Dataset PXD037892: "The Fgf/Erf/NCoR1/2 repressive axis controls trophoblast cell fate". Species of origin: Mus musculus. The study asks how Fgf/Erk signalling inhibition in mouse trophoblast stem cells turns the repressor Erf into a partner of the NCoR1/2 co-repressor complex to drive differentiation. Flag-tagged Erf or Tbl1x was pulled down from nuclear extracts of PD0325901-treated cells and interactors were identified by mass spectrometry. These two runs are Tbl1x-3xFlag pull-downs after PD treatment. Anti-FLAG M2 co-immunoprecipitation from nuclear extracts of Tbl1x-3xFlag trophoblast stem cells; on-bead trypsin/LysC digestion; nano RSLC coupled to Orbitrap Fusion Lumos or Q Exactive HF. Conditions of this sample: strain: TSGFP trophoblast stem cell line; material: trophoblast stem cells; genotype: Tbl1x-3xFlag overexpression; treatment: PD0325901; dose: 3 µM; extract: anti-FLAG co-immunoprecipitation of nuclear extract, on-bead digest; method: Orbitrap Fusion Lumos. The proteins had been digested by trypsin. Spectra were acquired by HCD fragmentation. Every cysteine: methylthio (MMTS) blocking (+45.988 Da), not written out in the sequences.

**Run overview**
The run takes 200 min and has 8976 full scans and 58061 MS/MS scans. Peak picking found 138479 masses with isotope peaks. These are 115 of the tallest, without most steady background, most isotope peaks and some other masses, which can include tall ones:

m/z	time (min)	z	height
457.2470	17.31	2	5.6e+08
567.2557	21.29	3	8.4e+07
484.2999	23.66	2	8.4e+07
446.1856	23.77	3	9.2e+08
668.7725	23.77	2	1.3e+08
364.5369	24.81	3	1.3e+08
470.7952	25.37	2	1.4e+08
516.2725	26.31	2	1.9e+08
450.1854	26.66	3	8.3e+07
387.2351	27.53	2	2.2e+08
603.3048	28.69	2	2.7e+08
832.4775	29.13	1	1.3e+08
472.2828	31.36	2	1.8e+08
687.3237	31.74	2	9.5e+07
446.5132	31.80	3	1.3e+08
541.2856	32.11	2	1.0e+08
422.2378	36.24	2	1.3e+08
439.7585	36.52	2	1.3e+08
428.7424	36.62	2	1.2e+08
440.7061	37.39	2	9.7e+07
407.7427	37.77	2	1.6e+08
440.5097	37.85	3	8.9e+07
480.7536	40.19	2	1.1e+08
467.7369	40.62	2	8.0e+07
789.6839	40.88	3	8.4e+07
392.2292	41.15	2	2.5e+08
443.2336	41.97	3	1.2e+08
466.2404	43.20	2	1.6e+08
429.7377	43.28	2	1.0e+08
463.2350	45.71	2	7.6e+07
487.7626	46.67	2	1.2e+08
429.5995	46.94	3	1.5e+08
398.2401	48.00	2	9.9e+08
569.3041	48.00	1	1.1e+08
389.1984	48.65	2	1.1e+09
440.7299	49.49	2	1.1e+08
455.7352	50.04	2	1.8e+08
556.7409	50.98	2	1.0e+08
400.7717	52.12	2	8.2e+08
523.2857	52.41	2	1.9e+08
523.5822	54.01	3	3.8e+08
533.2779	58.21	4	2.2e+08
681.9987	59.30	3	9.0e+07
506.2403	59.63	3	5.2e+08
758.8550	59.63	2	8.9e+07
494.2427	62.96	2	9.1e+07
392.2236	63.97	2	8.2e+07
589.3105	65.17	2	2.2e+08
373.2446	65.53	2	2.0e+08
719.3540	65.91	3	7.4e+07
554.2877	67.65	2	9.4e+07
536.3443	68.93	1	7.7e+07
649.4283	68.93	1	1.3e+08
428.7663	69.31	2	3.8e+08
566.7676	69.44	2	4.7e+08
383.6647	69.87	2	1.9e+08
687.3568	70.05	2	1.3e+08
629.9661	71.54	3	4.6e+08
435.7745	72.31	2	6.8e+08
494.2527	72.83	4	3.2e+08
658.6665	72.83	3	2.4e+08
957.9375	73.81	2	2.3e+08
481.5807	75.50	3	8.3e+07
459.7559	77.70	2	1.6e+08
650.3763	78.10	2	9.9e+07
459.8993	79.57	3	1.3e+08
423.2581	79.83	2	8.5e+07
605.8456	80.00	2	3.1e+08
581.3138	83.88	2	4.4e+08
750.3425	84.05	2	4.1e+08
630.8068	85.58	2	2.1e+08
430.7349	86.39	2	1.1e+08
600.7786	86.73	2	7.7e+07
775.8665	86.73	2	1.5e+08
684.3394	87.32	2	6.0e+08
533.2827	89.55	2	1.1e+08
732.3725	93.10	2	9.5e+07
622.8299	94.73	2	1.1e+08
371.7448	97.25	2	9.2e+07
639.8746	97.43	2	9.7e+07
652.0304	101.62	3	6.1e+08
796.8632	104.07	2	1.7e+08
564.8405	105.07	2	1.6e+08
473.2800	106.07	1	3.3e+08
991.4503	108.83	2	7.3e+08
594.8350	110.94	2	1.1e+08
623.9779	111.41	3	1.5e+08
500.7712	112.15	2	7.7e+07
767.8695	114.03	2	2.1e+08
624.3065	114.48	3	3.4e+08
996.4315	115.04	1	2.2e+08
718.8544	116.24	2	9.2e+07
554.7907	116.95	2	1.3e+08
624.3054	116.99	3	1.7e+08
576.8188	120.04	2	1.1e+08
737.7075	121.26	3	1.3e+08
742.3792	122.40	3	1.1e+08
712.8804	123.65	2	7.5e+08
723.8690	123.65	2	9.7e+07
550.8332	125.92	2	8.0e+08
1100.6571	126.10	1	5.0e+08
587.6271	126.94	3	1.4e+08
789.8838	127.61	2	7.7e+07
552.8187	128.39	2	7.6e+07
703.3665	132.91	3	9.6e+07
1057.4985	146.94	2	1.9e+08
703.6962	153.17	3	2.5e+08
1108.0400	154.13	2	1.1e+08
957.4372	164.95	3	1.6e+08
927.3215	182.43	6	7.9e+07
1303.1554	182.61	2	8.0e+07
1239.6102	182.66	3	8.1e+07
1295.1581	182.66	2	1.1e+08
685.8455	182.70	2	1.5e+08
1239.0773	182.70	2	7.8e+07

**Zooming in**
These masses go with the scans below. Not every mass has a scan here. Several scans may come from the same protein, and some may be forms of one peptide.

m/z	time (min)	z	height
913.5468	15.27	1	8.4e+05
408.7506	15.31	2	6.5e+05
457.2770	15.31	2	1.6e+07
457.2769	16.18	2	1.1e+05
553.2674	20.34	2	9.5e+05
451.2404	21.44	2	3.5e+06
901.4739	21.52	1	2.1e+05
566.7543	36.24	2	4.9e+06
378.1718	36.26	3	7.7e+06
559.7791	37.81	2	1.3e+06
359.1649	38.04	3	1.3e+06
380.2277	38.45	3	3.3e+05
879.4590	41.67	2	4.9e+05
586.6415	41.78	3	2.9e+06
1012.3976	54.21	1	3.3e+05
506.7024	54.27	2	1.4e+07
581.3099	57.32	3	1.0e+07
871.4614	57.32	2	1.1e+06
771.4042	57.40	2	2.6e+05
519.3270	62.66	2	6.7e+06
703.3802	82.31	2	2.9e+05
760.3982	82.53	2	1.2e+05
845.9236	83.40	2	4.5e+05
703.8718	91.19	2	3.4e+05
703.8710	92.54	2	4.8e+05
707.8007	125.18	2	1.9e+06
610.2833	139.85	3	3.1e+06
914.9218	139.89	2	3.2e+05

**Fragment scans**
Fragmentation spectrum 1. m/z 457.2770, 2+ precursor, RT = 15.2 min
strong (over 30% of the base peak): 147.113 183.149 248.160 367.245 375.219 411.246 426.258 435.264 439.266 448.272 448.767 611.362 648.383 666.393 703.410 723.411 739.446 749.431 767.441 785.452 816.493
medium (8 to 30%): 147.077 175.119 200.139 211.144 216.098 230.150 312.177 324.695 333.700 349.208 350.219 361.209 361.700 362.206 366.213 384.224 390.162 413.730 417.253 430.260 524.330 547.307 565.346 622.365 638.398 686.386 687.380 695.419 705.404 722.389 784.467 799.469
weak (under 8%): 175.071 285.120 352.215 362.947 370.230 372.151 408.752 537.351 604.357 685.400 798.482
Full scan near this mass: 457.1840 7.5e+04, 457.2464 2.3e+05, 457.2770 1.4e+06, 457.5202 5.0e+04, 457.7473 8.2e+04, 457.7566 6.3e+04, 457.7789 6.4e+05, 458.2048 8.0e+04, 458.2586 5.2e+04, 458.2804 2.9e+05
Matched peaks: [(767.441, "b7"), (147.113, "y1"), (666.393, "b6"), (448.272, "precursor-H2O^2"), (448.767, "precursor-NH3^2"), (739.446, "a7"), (248.160, "y2"), (648.383, "b6-H2O"), (367.245, "b3"), (749.431, "b7-H2O"), (816.493, "y7"), (183.149, "a2"), (375.219, "b7-H2O^2"), (703.410, "y6"), (547.307, "y5"), (638.398, "a6"), (565.346, "b5"), (324.695, "b6-H2O^2"), (230.150, "y2-H2O"), (211.144, "b2"), (384.224, "b7^2"), (333.700, "b6^2"), (350.219, "b3-NH3"), (349.208, "y3"), (686.386, "y6-NH3"), (799.469, "y7-NH3"), (408.752, "y7^2"), (537.351, "a5"), (798.482, "y7-H2O"), (685.400, "y6-H2O")]
Call: PLRPTTTK (prob. 98%)

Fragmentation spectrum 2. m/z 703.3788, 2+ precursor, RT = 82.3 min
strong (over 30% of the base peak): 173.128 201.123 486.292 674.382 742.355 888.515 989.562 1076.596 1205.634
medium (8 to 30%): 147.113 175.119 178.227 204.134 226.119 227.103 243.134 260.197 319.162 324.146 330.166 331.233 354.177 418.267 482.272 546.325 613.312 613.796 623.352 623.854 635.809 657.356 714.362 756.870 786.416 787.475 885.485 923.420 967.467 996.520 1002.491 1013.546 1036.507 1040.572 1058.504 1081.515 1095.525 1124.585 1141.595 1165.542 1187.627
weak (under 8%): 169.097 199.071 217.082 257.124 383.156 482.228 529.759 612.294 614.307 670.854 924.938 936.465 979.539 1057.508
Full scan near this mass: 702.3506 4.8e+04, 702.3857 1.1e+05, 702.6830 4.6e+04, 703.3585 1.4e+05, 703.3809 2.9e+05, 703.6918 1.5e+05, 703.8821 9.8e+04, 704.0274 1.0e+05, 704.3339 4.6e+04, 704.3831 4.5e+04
Matched peaks: [(173.128, "a2"), (201.123, "b2"), (888.515, "y8"), (1076.596, "y10"), (1205.634, "y11"), (989.562, "y9"), (674.382, "y6"), (260.197, "y2"), (787.475, "y7"), (330.166, "b3"), (147.113, "y1"), (714.362, "b7-H2O"), (418.267, "y4"), (546.325, "y5"), (657.356, "y6-NH3"), (1187.627, "y11-H2O"), (1058.504, "b10-NH3"), (243.134, "int(LE)"), (331.233, "y3"), (199.071, "int(ES-H2O)"), (1057.508, "b10-H2O"), (217.082, "int(ES)"), (257.124, "int(QQ)")]
Call: SLESTTLQQSALK (prob. 99%)

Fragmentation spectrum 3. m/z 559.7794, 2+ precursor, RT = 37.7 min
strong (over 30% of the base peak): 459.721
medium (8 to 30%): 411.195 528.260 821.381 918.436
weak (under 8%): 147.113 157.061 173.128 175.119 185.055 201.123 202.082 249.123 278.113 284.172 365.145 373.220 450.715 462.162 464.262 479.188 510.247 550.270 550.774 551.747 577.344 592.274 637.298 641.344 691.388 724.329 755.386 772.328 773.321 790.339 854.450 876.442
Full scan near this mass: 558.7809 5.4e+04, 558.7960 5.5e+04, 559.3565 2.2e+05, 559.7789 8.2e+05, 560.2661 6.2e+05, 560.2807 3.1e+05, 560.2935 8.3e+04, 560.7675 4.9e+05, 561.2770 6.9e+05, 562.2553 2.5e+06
Matched peaks: [(459.721, "y9^2"), (918.436, "y9"), (821.381, "y8"), (411.195, "y8^2"), (173.128, "a2"), (201.123, "b2"), (724.329, "y7"), (147.113, "y1"), (450.715, "y9-H2O^2"), (510.247, "y10^2"), (550.774, "precursor-H2O^2"), (550.270, "y5"), (637.298, "y6")]
Call: VTPPSSMGSQK (prob. 99%)

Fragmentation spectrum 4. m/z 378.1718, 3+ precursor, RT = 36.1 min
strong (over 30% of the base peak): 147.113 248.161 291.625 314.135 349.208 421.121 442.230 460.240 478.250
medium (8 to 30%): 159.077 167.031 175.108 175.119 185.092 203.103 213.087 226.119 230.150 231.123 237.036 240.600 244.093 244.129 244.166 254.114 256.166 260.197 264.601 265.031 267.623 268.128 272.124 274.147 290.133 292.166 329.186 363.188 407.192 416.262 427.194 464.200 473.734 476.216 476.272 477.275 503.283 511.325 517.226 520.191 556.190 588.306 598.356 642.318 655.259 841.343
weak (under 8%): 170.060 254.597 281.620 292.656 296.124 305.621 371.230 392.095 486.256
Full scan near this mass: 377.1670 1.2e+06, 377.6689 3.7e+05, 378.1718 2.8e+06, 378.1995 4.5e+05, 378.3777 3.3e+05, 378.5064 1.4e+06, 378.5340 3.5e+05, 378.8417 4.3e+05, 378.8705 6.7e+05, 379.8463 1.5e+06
Matched peaks: [(460.240, "y4-H2O"), (147.113, "y1"), (478.250, "y4"), (349.208, "y3"), (248.161, "y2"), (556.190, "b4"), (230.150, "y2-H2O"), (407.192, "b3"), (292.166, "b2"), (175.108, "y3^2"), (265.031, "int(DC)"), (203.103, "int(TT)"), (237.036, "int(DC-CO)"), (185.092, "int(TT-H2O)"), (841.343, "y7"), (655.259, "b5"), (244.129, "int(KD)"), (476.216, "y8-H2O^2")]
Call: YKDCVETTK (prob. 99%)

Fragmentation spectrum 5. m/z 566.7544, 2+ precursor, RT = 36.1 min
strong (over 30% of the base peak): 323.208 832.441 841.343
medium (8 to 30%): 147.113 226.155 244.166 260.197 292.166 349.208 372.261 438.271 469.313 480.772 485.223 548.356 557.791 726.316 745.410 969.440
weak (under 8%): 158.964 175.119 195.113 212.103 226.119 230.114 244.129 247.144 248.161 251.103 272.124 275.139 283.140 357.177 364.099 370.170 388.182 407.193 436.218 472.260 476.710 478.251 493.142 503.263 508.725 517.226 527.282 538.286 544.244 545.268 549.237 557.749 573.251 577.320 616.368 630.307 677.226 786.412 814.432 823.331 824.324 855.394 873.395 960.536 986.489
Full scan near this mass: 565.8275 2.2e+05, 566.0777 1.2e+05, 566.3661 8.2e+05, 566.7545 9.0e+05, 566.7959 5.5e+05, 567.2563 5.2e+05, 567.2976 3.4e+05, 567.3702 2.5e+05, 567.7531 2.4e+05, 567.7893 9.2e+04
The same neutral mass as scan 4, at another charge and at about the same time. Recurring here: that scan's b2, b3, y1, y2, y3, y4 and y7.
Matched peaks: [(841.343, "y7"), (485.223, "y8^2"), (726.316, "y6"), (147.113, "y1"), (969.440, "y8"), (292.166, "b2"), (349.208, "y3"), (476.710, "y8-NH3^2"), (275.139, "b2-NH3"), (248.161, "y2"), (478.251, "y4"), (823.331, "y7-H2O"), (407.193, "b3"), (577.320, "y5"), (557.749, "precursor-H2O^2"), (244.129, "int(KD)"), (364.099, "int(DCV)"), (824.324, "y7-NH3"), (493.142, "int(DCVE)")]
Call: YKDCVETTK (prob. 99%)
Apparently also in the isolation window: GDKSELNEIK (2+), giving y2 260.197, b4 388.182, b5 517.226, y5 616.368, b6 630.307, y6 745.410, y7 832.441, b8 873.395, y8 960.536

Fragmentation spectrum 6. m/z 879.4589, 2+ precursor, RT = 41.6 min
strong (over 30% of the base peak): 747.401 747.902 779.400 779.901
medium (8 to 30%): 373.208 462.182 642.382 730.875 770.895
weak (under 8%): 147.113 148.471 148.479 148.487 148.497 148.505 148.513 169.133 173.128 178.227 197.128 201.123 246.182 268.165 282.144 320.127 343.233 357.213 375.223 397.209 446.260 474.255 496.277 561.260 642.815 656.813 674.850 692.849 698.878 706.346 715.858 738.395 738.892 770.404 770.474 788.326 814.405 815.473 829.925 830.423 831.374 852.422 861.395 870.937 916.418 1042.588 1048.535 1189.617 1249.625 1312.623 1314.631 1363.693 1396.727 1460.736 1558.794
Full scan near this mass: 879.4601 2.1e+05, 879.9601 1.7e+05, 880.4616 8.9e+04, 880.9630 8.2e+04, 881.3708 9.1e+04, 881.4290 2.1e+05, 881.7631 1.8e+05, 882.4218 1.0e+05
Relative to scan 3, this peptide measures about 639.36 Da heavier. The peaks in common include scan 3's b2 and y1. Shifted by that mass, divided by the ion's charge: that scan's y5 to 1189.617 (y11 here), y7 to 1363.693 (y13 here), y8 to 1460.736 (y14 here), y8^2 to 730.875 (y14^2 here), y9^2 to 779.400 (y15^2 here).
Matched peaks: [(779.901, "y15^2 13C"), (779.400, "y15^2"), (747.902, "y15-CH4SO^2 13C"), (747.401, "y15-CH4SO^2"), (642.382, "y6"), (730.875, "y14^2"), (770.895, "y15-NH3^2"), (246.182, "y2"), (446.260, "y4"), (1460.736, "y14"), (770.404, "y15-H2O^2"), (147.113, "y1"), (698.878, "y14-CH4SO^2"), (830.423, "y16^2 13C"), (375.223, "y3"), (1042.588, "y10"), (357.213, "y3-H2O"), (282.144, "int(PPS)"), (870.937, "precursor-NH3^2"), (397.209, "int(PVAE)"), (496.277, "int(PVAEV)"), (268.165, "int(PVA)"), (1189.617, "y11"), (829.925, "y16^2"), (770.474, "y7"), (201.123, "b2"), (173.128, "a2"), (1363.693, "y13")]
Call: VTPPSSM(ox)GSQKPVAEVK (prob. 99%)

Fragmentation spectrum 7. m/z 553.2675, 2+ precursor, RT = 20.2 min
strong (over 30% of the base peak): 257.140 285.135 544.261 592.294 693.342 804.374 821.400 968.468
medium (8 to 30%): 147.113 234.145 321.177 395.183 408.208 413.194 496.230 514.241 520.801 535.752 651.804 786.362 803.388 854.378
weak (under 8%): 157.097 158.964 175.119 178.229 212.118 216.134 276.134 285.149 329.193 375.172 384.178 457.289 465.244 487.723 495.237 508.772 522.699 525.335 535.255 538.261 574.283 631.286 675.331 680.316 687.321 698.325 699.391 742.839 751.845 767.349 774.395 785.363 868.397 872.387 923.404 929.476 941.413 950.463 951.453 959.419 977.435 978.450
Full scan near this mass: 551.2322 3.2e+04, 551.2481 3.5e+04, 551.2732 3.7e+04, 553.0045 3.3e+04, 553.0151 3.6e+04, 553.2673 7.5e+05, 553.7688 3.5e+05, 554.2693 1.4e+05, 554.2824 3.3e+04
Matched peaks: [(285.135, "b2"), (968.468, "y9"), (257.140, "a2"), (821.400, "y8"), (592.294, "y6"), (804.374, "y8-NH3"), (693.342, "y7"), (544.261, "precursor-H2O^2"), (395.183, "b3-H2O"), (147.113, "y1"), (234.145, "y2"), (514.241, "b4"), (803.388, "y8-H2O"), (321.177, "y3"), (496.230, "b4-H2O"), (413.194, "b3"), (408.208, "y4"), (854.378, "b8-H2O"), (959.419, "b9"), (941.413, "b9-H2O"), (950.463, "y9-H2O"), (872.387, "b8"), (574.283, "y6-H2O"), (495.237, "y5"), (785.363, "b7"), (698.325, "b6"), (276.134, "int(FQ)"), (767.349, "b7-H2O"), (680.316, "b6-H2O"), (675.331, "y7-H2O"), (216.134, "y2-H2O"), (384.178, "b7-H2O^2")]
Call: HFQTPSSSSK (prob. 99%)

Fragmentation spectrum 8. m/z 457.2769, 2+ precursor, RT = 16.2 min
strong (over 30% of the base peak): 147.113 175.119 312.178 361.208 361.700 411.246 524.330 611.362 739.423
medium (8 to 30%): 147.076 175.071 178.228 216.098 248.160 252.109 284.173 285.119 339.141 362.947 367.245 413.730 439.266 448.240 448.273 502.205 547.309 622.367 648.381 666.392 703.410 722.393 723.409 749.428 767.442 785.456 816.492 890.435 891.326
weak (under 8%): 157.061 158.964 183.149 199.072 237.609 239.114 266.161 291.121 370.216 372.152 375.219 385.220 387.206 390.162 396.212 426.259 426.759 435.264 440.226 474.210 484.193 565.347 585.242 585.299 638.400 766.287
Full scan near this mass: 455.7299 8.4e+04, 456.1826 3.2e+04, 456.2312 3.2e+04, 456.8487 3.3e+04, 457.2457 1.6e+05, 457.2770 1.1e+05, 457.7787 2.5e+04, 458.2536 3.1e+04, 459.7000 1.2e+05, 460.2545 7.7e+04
Same precursor as scan 1. The peaks in common include that scan's b5, b6, b7, y1, y2, y5, y6 and y7.
Matched peaks: [(147.113, "y1"), (666.392, "b6"), (767.442, "b7"), (367.245, "b3"), (448.273, "precursor-H2O^2"), (248.160, "y2"), (648.381, "b6-H2O"), (816.492, "y7"), (749.428, "b7-H2O"), (703.410, "y6"), (547.309, "y5"), (638.400, "a6"), (375.219, "b7-H2O^2"), (565.347, "b5"), (183.149, "a2")]
Call: PLRPTTTK (prob. 99%)

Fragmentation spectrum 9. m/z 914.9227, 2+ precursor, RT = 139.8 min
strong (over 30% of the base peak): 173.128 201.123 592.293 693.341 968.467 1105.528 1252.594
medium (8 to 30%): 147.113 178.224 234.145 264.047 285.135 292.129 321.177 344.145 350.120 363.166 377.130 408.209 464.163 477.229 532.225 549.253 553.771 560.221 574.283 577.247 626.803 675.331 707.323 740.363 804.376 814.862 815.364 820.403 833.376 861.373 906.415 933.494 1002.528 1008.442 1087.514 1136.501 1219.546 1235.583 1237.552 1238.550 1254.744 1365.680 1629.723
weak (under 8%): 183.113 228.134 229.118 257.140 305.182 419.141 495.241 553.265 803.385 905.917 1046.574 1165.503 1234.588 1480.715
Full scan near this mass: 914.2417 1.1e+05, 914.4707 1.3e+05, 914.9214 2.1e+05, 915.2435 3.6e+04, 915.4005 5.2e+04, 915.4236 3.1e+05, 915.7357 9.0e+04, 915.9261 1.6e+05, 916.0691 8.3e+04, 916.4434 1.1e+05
Relative to scan 7, the neutral mass is about 723.31 Da heavier. Shared peaks include that scan's y1, y2, y3, y4, y5, y6, y7 and y9. Moved by the same mass: that scan's b2 to 1008.442 (b8 here), b3 to 1136.501 (b9 here), b4 to 1237.552 (b10 here).
Matched peaks: [(592.293, "y6"), (1105.528, "y10"), (1252.594, "y11"), (968.467, "y9"), (201.123, "b2"), (173.128, "a2"), (693.341, "y7"), (234.145, "y2"), (464.163, "b4"), (577.247, "b5"), (861.373, "b7"), (264.047, "int(CN)"), (906.415, "precursor-NH3^2"), (1238.550, "b10 13C"), (408.209, "y4"), (285.135, "int(FH)"), (1237.552, "b10"), (1136.501, "b9"), (147.113, "y1"), (321.177, "y3"), (815.364, "y14^2 13C"), (1008.442, "b8"), (1219.546, "b10-H2O"), (804.376, "y8-NH3"), (377.130, "int(LCN)"), (626.803, "y11^2"), (814.862, "y14^2"), (833.376, "a7"), (350.120, "b3"), (549.253, "a5"), (477.229, "y5-H2O"), (574.283, "y6-H2O"), (1365.680, "y12"), (560.221, "b5-NH3"), (1087.514, "y10-H2O"), (740.363, "y13^2"), (675.331, "y7-H2O"), (1235.583, "y11-H2O 13C"), (495.241, "y5"), (553.265, "y10^2"), (183.113, "b2-H2O"), (803.385, "y8-H2O"), (1234.588, "y11-H2O"), (905.917, "precursor-H2O^2"), (257.140, "int(FH-CO)"), (228.134, "int(NI)")]
Call: SLCNIFHFQTPSSSSK (prob. 99%)

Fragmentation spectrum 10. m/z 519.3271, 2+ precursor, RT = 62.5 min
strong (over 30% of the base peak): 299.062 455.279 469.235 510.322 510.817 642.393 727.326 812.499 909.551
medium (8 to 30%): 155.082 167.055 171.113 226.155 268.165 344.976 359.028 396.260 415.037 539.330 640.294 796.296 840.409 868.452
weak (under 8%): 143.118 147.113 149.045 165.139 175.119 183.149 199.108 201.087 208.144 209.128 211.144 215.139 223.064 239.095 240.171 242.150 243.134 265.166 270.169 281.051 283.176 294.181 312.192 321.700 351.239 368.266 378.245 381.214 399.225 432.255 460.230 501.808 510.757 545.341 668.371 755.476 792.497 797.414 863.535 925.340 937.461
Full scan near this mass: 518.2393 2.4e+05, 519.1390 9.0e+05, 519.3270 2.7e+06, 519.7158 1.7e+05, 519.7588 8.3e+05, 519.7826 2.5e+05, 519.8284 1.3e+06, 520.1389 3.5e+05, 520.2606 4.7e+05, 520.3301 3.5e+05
Matched peaks: [(909.551, "y9"), (642.393, "y6"), (812.499, "y8"), (510.817, "precursor-NH3^2"), (455.279, "y9^2"), (510.322, "precursor-H2O^2"), (268.165, "int(PGL)"), (396.260, "b4"), (226.155, "b2"), (171.113, "int(GL)"), (155.082, "int(PG)"), (175.119, "y1"), (755.476, "y7"), (183.149, "int(LP-CO)"), (321.700, "y6^2"), (143.118, "int(GL-CO)"), (211.144, "int(LP)"), (265.166, "b3-H2O"), (368.266, "a4"), (209.128, "b2-NH3"), (863.535, "b9"), (432.255, "y4"), (545.341, "y5"), (378.245, "y7^2"), (792.497, "b8"), (208.144, "b2-H2O"), (283.176, "b3")]
Call: KPGLPLSVAR (prob. 99%)

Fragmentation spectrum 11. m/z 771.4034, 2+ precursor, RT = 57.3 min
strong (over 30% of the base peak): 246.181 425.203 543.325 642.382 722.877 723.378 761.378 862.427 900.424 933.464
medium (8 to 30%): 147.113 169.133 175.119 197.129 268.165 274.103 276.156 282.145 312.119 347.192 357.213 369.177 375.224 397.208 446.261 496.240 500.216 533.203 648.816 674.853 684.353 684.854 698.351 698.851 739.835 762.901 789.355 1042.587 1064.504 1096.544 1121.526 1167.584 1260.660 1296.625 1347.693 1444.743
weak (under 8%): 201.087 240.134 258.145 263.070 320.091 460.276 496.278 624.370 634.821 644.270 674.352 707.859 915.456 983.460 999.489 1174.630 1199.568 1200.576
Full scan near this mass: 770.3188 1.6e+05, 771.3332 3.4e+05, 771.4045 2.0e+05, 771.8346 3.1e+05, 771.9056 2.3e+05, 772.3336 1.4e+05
Relative to scan 6, this peptide measures about 216.11 Da lighter. Recurring here: that scan's y1, y2, y3, y4, y6 and y10.
Matched peaks: [(723.378, "y14^2 13C"), (722.877, "y14^2"), (900.424, "b9"), (642.382, "y6"), (246.181, "y2"), (397.208, "int(PVAE)"), (648.816, "b13^2"), (698.851, "b14^2 13C"), (698.351, "b14^2"), (446.261, "y4"), (147.113, "y1"), (1042.587, "y10"), (1347.693, "y13"), (1096.544, "b11"), (1296.625, "b13"), (1444.743, "y14"), (282.145, "b3"), (674.853, "y13^2 13C"), (369.177, "b4"), (357.213, "y3-H2O"), (375.224, "y3"), (500.216, "b5"), (1260.660, "y12"), (1167.584, "b12"), (268.165, "int(PVA)"), (496.278, "int(PVAEV)"), (624.370, "y6-H2O"), (674.352, "y13^2"), (644.270, "b7")]
Call: PPSSMGSQKPVAEVK (prob. 99%)

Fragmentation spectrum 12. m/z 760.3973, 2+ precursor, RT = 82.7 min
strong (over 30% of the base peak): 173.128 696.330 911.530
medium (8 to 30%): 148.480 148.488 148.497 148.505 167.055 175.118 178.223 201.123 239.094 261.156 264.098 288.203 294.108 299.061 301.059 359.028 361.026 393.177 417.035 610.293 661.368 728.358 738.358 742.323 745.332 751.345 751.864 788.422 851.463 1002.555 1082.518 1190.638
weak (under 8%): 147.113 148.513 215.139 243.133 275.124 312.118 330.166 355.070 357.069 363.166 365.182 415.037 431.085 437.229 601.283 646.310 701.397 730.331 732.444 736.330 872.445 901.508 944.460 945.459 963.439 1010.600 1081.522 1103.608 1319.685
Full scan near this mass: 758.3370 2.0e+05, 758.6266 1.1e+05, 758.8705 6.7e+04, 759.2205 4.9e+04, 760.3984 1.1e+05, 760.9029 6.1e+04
Compared with scan 2, the neutral mass is about 114.04 Da heavier. Shared peaks include that scan's b2 and b3. Moved by the same mass: scan 2's y1 to 261.156 (y2 here), y6 to 788.422 (y7 here), y7 to 901.508 (y8 here), y8 to 1002.555 (y9 here), y9 to 1103.608 (y10 here).
Matched peaks: [(173.128, "a2"), (201.123, "b2"), (1190.638, "y11"), (261.156, "y2"), (1002.555, "y9"), (788.422, "y7"), (601.283, "b6-H2O"), (330.166, "b3"), (1319.685, "y12"), (1103.608, "y10"), (901.508, "y8")]
Call: SLESTTLQQSALKN (prob. 85%)

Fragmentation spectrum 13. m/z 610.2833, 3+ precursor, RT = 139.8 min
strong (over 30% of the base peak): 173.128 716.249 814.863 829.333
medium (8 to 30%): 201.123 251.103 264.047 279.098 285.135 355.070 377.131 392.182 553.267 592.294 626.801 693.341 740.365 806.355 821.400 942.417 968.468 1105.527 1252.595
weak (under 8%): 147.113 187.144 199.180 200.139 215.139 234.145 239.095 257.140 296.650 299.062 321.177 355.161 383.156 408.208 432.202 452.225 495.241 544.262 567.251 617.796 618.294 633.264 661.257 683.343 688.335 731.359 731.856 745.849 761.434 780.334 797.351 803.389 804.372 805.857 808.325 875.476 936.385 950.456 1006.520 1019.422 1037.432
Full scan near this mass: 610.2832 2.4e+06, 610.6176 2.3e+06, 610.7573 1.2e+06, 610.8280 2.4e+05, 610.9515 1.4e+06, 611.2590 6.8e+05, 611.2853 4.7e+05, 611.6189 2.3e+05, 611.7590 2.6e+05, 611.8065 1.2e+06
The same neutral mass as scan 9, at another charge and at about the same time. The peaks in common include that scan's y7, y9, y10, y10^2, y11, y11^2, y13^2 and y14^2.
Matched peaks: [(173.128, "a2"), (814.863, "y14^2"), (592.294, "y6"), (968.468, "y9"), (201.123, "b2"), (1105.527, "y10"), (553.267, "y10^2"), (626.801, "y11^2"), (264.047, "int(CN)"), (740.365, "y13^2"), (693.341, "y7"), (806.355, "y14-NH3^2"), (377.131, "int(LCN)"), (821.400, "y8"), (1252.595, "y11"), (285.135, "int(FH)"), (805.857, "y14-H2O^2"), (683.343, "y12^2"), (804.372, "y8-NH3"), (234.145, "y2"), (321.177, "y3"), (296.650, "y6^2"), (495.241, "y5"), (408.208, "y4"), (731.856, "y13-NH3^2"), (147.113, "y1"), (803.389, "y8-H2O"), (257.140, "int(FH-CO)"), (731.359, "y13-H2O^2"), (432.202, "int(FHF)"), (618.294, "y11-NH3^2"), (950.456, "y9-H2O"), (544.262, "y10-H2O^2"), (617.796, "y11-H2O^2")]
Call: SLCNIFHFQTPSSSSK (prob. 99%)

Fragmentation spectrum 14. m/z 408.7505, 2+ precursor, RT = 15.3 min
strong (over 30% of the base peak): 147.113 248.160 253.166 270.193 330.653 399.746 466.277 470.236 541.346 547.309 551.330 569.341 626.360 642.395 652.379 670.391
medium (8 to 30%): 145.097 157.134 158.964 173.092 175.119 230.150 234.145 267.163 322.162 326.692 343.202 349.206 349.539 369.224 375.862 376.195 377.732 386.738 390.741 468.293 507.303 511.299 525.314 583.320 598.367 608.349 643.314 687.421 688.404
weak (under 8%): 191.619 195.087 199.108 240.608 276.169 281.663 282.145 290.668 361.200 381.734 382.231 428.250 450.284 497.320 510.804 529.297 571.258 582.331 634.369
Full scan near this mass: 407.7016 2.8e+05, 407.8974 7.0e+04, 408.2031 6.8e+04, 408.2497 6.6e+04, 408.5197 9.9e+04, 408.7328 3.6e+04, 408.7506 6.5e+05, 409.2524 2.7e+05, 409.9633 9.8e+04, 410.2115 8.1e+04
Against scan 8, the neutral mass is about 97.05 Da lighter. The peaks in common include that scan's y1, y2 and y5. Moved by the same mass: scan 8's b3 to 270.193 (b2 here), b5 to 468.293 (b4 here), b6 to 569.341 (b5 here), b7 to 670.391 (b6 here).
Matched peaks: [(147.113, "y1"), (253.166, "b2-NH3"), (569.341, "b5"), (670.391, "b6"), (547.309, "y5"), (642.395, "a6"), (551.330, "b5-H2O"), (270.193, "b2"), (248.160, "y2"), (399.746, "precursor-H2O^2"), (652.379, "b6-H2O"), (541.346, "a5"), (349.206, "y3"), (230.150, "y2-H2O"), (468.293, "b4"), (343.202, "y6-H2O^2"), (326.692, "b6-H2O^2"), (276.169, "b5-H2O^2"), (450.284, "b4-H2O"), (529.297, "y5-H2O"), (199.108, "int(PT)")]
Call: LRPTTTK (prob. 85%)

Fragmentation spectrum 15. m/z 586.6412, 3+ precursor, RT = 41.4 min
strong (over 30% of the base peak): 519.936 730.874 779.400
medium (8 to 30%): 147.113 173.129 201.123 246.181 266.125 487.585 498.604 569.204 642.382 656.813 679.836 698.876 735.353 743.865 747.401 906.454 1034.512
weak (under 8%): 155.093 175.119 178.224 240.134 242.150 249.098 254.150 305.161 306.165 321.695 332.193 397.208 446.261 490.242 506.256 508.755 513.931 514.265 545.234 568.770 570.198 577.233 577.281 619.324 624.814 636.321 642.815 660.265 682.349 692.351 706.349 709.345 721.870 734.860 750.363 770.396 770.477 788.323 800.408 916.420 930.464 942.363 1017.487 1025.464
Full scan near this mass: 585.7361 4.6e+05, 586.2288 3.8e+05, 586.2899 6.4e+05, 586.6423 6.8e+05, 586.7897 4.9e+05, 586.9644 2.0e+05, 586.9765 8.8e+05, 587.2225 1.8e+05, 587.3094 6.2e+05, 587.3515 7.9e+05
Same neutral mass as scan 6, at another charge and at about the same time. Recurring here: scan 6's b2, y1, y2, y4, y6, y7, y14^2 and y15^2.
Matched peaks: [(519.936, "y15^3"), (779.400, "y15^2"), (730.874, "y14^2"), (642.382, "y6"), (747.401, "y15-CH4SO^2"), (173.129, "a2"), (246.181, "y2"), (201.123, "b2"), (698.876, "y14-CH4SO^2"), (487.585, "y14^3"), (147.113, "y1"), (321.695, "y6^2"), (682.349, "y13^2"), (397.208, "int(PVAE)"), (446.261, "y4"), (770.396, "y15-H2O^2"), (692.351, "b14^2"), (721.870, "y14-H2O^2"), (770.477, "y7")]
Call: VTPPSSM(ox)GSQKPVAEVK (prob. 99%)

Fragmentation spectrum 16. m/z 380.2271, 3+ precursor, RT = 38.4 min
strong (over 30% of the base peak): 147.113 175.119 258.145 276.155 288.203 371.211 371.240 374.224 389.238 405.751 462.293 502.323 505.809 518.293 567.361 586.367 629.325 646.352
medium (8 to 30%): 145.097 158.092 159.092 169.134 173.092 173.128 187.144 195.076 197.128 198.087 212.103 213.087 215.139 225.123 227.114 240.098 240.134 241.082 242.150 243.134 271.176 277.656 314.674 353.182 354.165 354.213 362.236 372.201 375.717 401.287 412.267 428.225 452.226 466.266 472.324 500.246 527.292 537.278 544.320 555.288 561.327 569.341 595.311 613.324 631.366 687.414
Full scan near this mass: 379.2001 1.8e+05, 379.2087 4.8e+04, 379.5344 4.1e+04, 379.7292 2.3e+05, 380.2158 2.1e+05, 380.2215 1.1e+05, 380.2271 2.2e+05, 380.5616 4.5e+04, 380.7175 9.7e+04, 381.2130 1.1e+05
Matched peaks: [(374.224, "precursor-H2O^3"), (405.751, "y7^2"), (175.119, "y1"), (371.240, "y3"), (567.361, "y5"), (462.293, "y8^2"), (505.809, "y9^2"), (555.288, "b5-NH3"), (158.092, "y1-NH3"), (198.087, "b2-H2O"), (277.656, "b5-H2O^2"), (362.236, "y6^2"), (354.213, "y3-NH3"), (375.717, "b7-H2O^2")]
Call: QSISRPVPVR (prob. 99%)

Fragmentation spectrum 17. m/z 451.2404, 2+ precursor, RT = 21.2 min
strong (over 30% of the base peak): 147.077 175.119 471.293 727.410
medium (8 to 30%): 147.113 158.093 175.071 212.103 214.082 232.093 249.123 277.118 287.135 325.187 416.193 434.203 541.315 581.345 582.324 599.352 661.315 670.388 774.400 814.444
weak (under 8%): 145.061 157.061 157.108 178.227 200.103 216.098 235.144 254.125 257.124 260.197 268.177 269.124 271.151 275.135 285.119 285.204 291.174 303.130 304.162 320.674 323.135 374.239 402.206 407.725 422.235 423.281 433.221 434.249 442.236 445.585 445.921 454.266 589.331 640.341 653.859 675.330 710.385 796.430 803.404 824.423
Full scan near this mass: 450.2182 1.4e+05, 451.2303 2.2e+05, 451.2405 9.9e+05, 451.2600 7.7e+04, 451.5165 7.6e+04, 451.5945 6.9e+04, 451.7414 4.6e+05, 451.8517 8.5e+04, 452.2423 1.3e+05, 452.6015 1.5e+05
Matched peaks: [(471.293, "y4"), (727.410, "y7"), (147.077, "a2"), (175.071, "b2"), (582.324, "y5-NH3"), (214.082, "b3-H2O"), (670.388, "y6"), (232.093, "b3"), (325.187, "int(PNL)"), (599.352, "y5"), (212.103, "int(PN)"), (147.113, "y1"), (814.444, "y8"), (303.130, "b4"), (275.135, "a4"), (260.197, "y2"), (157.061, "b2-H2O"), (257.124, "int(GAQ)"), (374.239, "y3"), (216.098, "int(SGA)"), (442.236, "precursor-H2O^2"), (454.266, "y4-NH3"), (200.103, "int(AQ)"), (145.061, "int(SG)"), (407.725, "y8^2"), (710.385, "y7-NH3"), (285.119, "b4-H2O"), (796.430, "y8-H2O")]
Call: SSGAQPNLK (prob. 99%)

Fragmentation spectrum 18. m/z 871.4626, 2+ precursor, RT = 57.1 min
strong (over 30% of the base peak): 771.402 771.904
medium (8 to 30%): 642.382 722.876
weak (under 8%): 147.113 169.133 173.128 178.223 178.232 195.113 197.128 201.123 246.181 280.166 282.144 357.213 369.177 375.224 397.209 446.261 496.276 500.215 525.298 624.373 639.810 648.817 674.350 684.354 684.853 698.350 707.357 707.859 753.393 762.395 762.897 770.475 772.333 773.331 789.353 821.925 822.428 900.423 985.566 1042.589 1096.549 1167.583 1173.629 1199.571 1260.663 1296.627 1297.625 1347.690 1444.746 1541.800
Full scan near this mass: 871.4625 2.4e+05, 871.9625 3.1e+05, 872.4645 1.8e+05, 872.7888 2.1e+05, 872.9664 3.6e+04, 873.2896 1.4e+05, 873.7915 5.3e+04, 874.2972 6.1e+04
Compared with scan 15, this peptide measures about 15.99 Da lighter. Shared peaks include that scan's b2, y1, y2, y4, y6 and y7. Shifted by that mass, divided by the ion's charge: that scan's b14^2 to 684.354, y13^2 to 674.350, y14^2 to 722.876, y15^2 to 771.402.
Matched peaks: [(771.904, "y15^2 13C"), (771.402, "y15^2"), (722.876, "y14^2"), (642.382, "y6"), (1444.746, "y14"), (762.897, "y15-NH3^2"), (246.181, "y2"), (1042.589, "y10"), (762.395, "y15-H2O^2"), (684.853, "b14^2 13C"), (1541.800, "y15"), (446.261, "y4"), (822.428, "y16^2 13C"), (684.354, "b14^2"), (1347.690, "y13"), (821.925, "y16^2"), (201.123, "b2"), (147.113, "y1"), (282.144, "int(PPS)"), (1260.663, "y12"), (173.128, "a2"), (500.215, "int(PPSSM)"), (1173.629, "y11"), (770.475, "y7"), (369.177, "int(PPSS)"), (397.209, "int(PVAE)"), (624.373, "y6-H2O"), (357.213, "y3-H2O"), (375.224, "y3"), (674.350, "y13^2"), (496.276, "int(PVAEV)"), (169.133, "int(PV-CO)"), (197.128, "int(PV)"), (195.113, "int(PP)"), (280.166, "b3-H2O"), (985.566, "y9")]
Call: VTPPSSMGSQKPVAEVK (prob. 99%)

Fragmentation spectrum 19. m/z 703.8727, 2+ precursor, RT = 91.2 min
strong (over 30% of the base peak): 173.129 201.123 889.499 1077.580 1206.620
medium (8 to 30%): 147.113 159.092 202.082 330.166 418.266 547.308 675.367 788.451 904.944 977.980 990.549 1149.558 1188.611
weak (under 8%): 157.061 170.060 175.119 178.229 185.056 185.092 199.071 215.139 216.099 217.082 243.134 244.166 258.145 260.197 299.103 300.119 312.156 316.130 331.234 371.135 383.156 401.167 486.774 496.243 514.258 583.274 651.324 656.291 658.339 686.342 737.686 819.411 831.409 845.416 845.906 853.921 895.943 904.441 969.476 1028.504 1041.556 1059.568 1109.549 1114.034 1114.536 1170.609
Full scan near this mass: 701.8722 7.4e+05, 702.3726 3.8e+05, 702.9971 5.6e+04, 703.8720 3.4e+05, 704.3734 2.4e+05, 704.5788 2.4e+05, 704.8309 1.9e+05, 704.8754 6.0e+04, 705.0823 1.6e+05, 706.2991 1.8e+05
Against scan 2, the neutral mass is about 0.99 Da heavier. Shared peaks include scan 2's b2, b3, y1, y2, y3 and y4. Shifted by that mass: that scan's y5 to 547.308, y6 to 675.367, y7 to 788.451, y8 to 889.499, y9 to 990.549.
Matched peaks: [(173.129, "a2"), (201.123, "b2"), (1077.580, "y10"), (1206.620, "y11"), (889.499, "y8"), (990.549, "y9"), (675.367, "y6"), (788.451, "y7"), (418.266, "y4"), (330.166, "b3"), (547.308, "y5"), (147.113, "y1"), (1188.611, "y11-H2O"), (658.339, "y6-NH3"), (260.197, "y2"), (199.071, "int(ES-H2O)"), (217.082, "int(ES)"), (243.134, "int(LE)"), (331.234, "y3"), (312.156, "b3-H2O"), (1059.568, "y10-H2O"), (215.139, "int(TL)"), (486.774, "y9-H2O^2")]
Call: SLESTTLQQ(deam)SALK (prob. 99%)

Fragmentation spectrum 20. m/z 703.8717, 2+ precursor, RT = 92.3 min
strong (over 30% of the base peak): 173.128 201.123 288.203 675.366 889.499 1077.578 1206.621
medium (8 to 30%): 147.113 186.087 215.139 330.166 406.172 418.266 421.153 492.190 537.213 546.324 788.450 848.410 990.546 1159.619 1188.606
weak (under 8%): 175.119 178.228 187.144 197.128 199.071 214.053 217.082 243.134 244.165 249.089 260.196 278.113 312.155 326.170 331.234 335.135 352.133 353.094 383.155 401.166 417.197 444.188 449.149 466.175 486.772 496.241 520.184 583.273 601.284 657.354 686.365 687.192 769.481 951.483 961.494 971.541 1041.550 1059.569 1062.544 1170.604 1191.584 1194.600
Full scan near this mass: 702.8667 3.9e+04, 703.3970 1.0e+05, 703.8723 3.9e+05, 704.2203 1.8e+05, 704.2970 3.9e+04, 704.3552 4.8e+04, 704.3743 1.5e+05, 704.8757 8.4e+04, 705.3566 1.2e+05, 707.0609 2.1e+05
The same precursor as scan 19. A modification may sit on another residue here, which would move the fragments between the two sites. Recurring here: scan 19's y3, y4, y6, y7, y8, y9, y10 and y11.
Matched peaks: [(173.128, "a2"), (201.123, "b2"), (1077.578, "y10"), (1206.621, "y11"), (889.499, "y8"), (675.366, "y6"), (788.450, "y7"), (990.546, "y9"), (330.166, "b3"), (546.324, "y5"), (418.266, "y4"), (1188.606, "y11-H2O"), (147.113, "y1"), (215.139, "int(TL)"), (260.196, "y2"), (217.082, "int(ES)"), (197.128, "int(TL-H2O)"), (657.354, "y6-H2O"), (331.234, "y3"), (199.071, "int(ES-H2O)"), (187.144, "int(TL-CO)"), (1059.569, "y10-H2O"), (243.134, "int(LE)"), (601.284, "b6-H2O"), (486.772, "y9-H2O^2"), (312.155, "b3-H2O"), (417.197, "b4")]
Call: SLESTTLQ(deam)QSALK (prob. 98%)

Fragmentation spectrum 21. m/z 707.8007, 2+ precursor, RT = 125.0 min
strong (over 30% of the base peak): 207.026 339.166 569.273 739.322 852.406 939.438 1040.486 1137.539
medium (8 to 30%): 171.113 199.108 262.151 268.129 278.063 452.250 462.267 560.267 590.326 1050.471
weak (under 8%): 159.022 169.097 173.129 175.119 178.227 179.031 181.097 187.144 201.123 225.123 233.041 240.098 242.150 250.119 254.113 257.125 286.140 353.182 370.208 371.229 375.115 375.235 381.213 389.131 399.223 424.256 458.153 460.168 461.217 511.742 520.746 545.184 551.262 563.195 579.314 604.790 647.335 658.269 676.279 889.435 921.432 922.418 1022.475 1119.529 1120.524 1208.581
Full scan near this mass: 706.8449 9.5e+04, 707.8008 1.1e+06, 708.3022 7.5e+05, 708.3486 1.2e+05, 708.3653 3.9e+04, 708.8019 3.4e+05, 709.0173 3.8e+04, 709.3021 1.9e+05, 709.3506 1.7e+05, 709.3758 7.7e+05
Matched peaks: [(569.273, "y10^2"), (939.438, "y8"), (1137.539, "y10"), (739.322, "y6"), (1040.486, "y9"), (207.026, "b2"), (852.406, "y7"), (199.108, "int(PT)"), (171.113, "int(PT-CO)"), (590.326, "y5"), (462.267, "y4"), (278.063, "b3"), (268.129, "int(PTS-H2O)"), (262.151, "y2"), (560.267, "y10-H2O^2"), (286.140, "int(PTS)"), (181.097, "int(PT-H2O)"), (173.129, "int(SL-CO)"), (175.119, "y1"), (604.790, "y11^2"), (1119.529, "y10-H2O"), (1120.524, "y10-H2O 13C"), (375.235, "y3"), (399.223, "int(PTSL)"), (676.279, "b7"), (1022.475, "y9-H2O"), (921.432, "y8-H2O"), (201.123, "int(SL)"), (545.184, "b6-H2O"), (511.742, "y9-H2O^2"), (1208.581, "y11"), (658.269, "b7-H2O"), (458.153, "b5-H2O"), (563.195, "b6"), (922.418, "y8-NH3"), (179.031, "a2"), (375.115, "b4"), (169.097, "int(AP)"), (520.746, "y9^2"), (461.217, "y8-H2O^2")]
Call: CGAPTSLCQSISR (prob. 99%)

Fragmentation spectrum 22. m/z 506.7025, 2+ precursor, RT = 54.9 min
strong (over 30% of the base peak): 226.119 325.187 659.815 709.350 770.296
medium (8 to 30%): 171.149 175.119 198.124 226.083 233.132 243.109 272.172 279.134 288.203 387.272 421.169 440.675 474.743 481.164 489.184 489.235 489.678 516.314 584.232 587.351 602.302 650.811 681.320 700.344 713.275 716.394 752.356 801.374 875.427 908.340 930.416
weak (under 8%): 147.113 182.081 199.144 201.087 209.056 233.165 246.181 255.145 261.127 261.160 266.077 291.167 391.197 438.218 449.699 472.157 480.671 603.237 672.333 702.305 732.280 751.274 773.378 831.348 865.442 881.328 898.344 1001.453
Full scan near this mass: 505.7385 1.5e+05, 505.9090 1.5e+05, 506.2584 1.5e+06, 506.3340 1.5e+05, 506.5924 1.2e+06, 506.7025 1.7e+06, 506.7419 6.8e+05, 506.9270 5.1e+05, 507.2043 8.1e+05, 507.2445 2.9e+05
Matched peaks: [(770.296, "y6"), (584.232, "y4"), (421.169, "y3"), (175.119, "y1"), (226.083, "b2-NH3"), (243.109, "b2"), (272.172, "y2"), (713.275, "y5"), (440.675, "y7-H2O^2"), (881.328, "y7-NH3"), (255.145, "y2-NH3")]
Call: NQGEYCPR (prob. 99%)
Apparently also in the isolation window: VVDRDSEEAEVIR (3+), giving b2 199.144, y2 288.203, y3 387.272, y4 516.314, y5 587.351, b6 672.333, y6 716.394, b7 801.374, b8 930.416, b9 1001.453

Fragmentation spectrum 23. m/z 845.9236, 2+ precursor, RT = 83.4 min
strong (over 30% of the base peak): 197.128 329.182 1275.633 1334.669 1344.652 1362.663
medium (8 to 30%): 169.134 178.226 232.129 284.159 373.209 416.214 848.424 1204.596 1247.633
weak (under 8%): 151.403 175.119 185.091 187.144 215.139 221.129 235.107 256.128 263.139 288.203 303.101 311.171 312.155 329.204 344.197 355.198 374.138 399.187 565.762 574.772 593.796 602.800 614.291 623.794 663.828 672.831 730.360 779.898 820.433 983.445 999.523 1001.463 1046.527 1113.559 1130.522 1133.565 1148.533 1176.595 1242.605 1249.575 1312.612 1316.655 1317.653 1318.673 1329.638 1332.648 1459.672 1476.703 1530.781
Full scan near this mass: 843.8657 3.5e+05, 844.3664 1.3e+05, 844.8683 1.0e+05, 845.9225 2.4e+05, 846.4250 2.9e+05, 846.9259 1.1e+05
Matched peaks: [(1362.663, "b13"), (329.182, "y3"), (197.128, "b2-H2O"), (1334.669, "a13"), (1344.652, "b13-H2O"), (1275.633, "b12"), (1247.633, "a12"), (416.214, "y4"), (848.424, "b7"), (232.129, "y2"), (1204.596, "b11"), (284.159, "int(SPV)"), (312.155, "y3-NH3"), (1176.595, "a11"), (185.091, "int(SP)"), (187.144, "a2"), (672.831, "b13-H2O^2"), (593.796, "b11-H2O^2"), (1329.638, "y13"), (215.139, "b2"), (1113.559, "y11"), (1476.703, "y14"), (1046.527, "b9"), (1242.605, "y12"), (344.197, "b3-H2O"), (1133.565, "b10"), (311.171, "y3-H2O"), (602.800, "b11^2"), (1459.672, "y14-NH3"), (730.360, "b14^2"), (820.433, "a7"), (399.187, "y4-NH3"), (779.898, "b15^2"), (355.198, "int(ASPV)"), (999.523, "y10"), (1312.612, "y13-NH3"), (256.128, "int(ASP)"), (235.107, "int(FS)")]
Call: LTFSENRPTSAASPVN (prob. 99%)

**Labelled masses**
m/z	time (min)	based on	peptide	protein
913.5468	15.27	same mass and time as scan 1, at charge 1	PLRPTTTK	Setx
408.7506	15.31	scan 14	LRPTTTK	Setx
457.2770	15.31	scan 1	PLRPTTTK	Setx
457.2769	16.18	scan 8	PLRPTTTK	Setx
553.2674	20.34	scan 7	HFQTPSSSSK	Setx
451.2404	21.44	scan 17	SSGAQPNLK	Setx
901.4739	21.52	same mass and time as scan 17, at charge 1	SSGAQPNLK	Setx
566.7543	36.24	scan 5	YKDCVETTK	Setx
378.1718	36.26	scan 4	YKDCVETTK	Setx
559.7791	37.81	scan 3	VTPPSSMGSQK	Setx
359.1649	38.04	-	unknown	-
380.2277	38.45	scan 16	QSISRPVPVR	Setx
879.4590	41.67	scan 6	VTPPSSM(ox)GSQKPVAEVK	Setx
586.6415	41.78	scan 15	VTPPSSM(ox)GSQKPVAEVK	Setx
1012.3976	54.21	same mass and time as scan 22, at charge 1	NQGEYCPR	Setx
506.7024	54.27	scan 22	NQGEYCPR	Setx
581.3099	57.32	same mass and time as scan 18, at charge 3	VTPPSSMGSQKPVAEVK	Setx
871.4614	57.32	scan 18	VTPPSSMGSQKPVAEVK	Setx
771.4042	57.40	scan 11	PPSSMGSQKPVAEVK	Setx
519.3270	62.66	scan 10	KPGLPLSVAR	Setx
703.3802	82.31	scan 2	SLESTTLQQSALK	Setx
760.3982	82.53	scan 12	SLESTTLQQSALKN	Setx
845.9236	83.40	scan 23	LTFSENRPTSAASPVN	Setx
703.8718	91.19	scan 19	SLESTTLQQ(deam)SALK	Setx
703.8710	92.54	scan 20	SLESTTLQ(deam)QSALK	Setx
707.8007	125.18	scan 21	CGAPTSLCQSISR	Setx
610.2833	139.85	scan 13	SLCNIFHFQTPSSSSK	Setx
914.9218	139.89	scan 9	SLCNIFHFQTPSSSSK	Setx

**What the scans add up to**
- Scans 1, 2, 3, 4, 5, 6, 7, 8, 9, 10, 11, 12, 13, 14, 15, 16, 17, 18, 19, 20, 21, 22 and 23: 16 peptides of Probable helicase senataxin (Setx, A2AKX3). These scans cover residues 1531-1547, 1561-1578, 1594-1607, 1609-1650, 1655-1670 and 1700-1717 of its 2646 residues.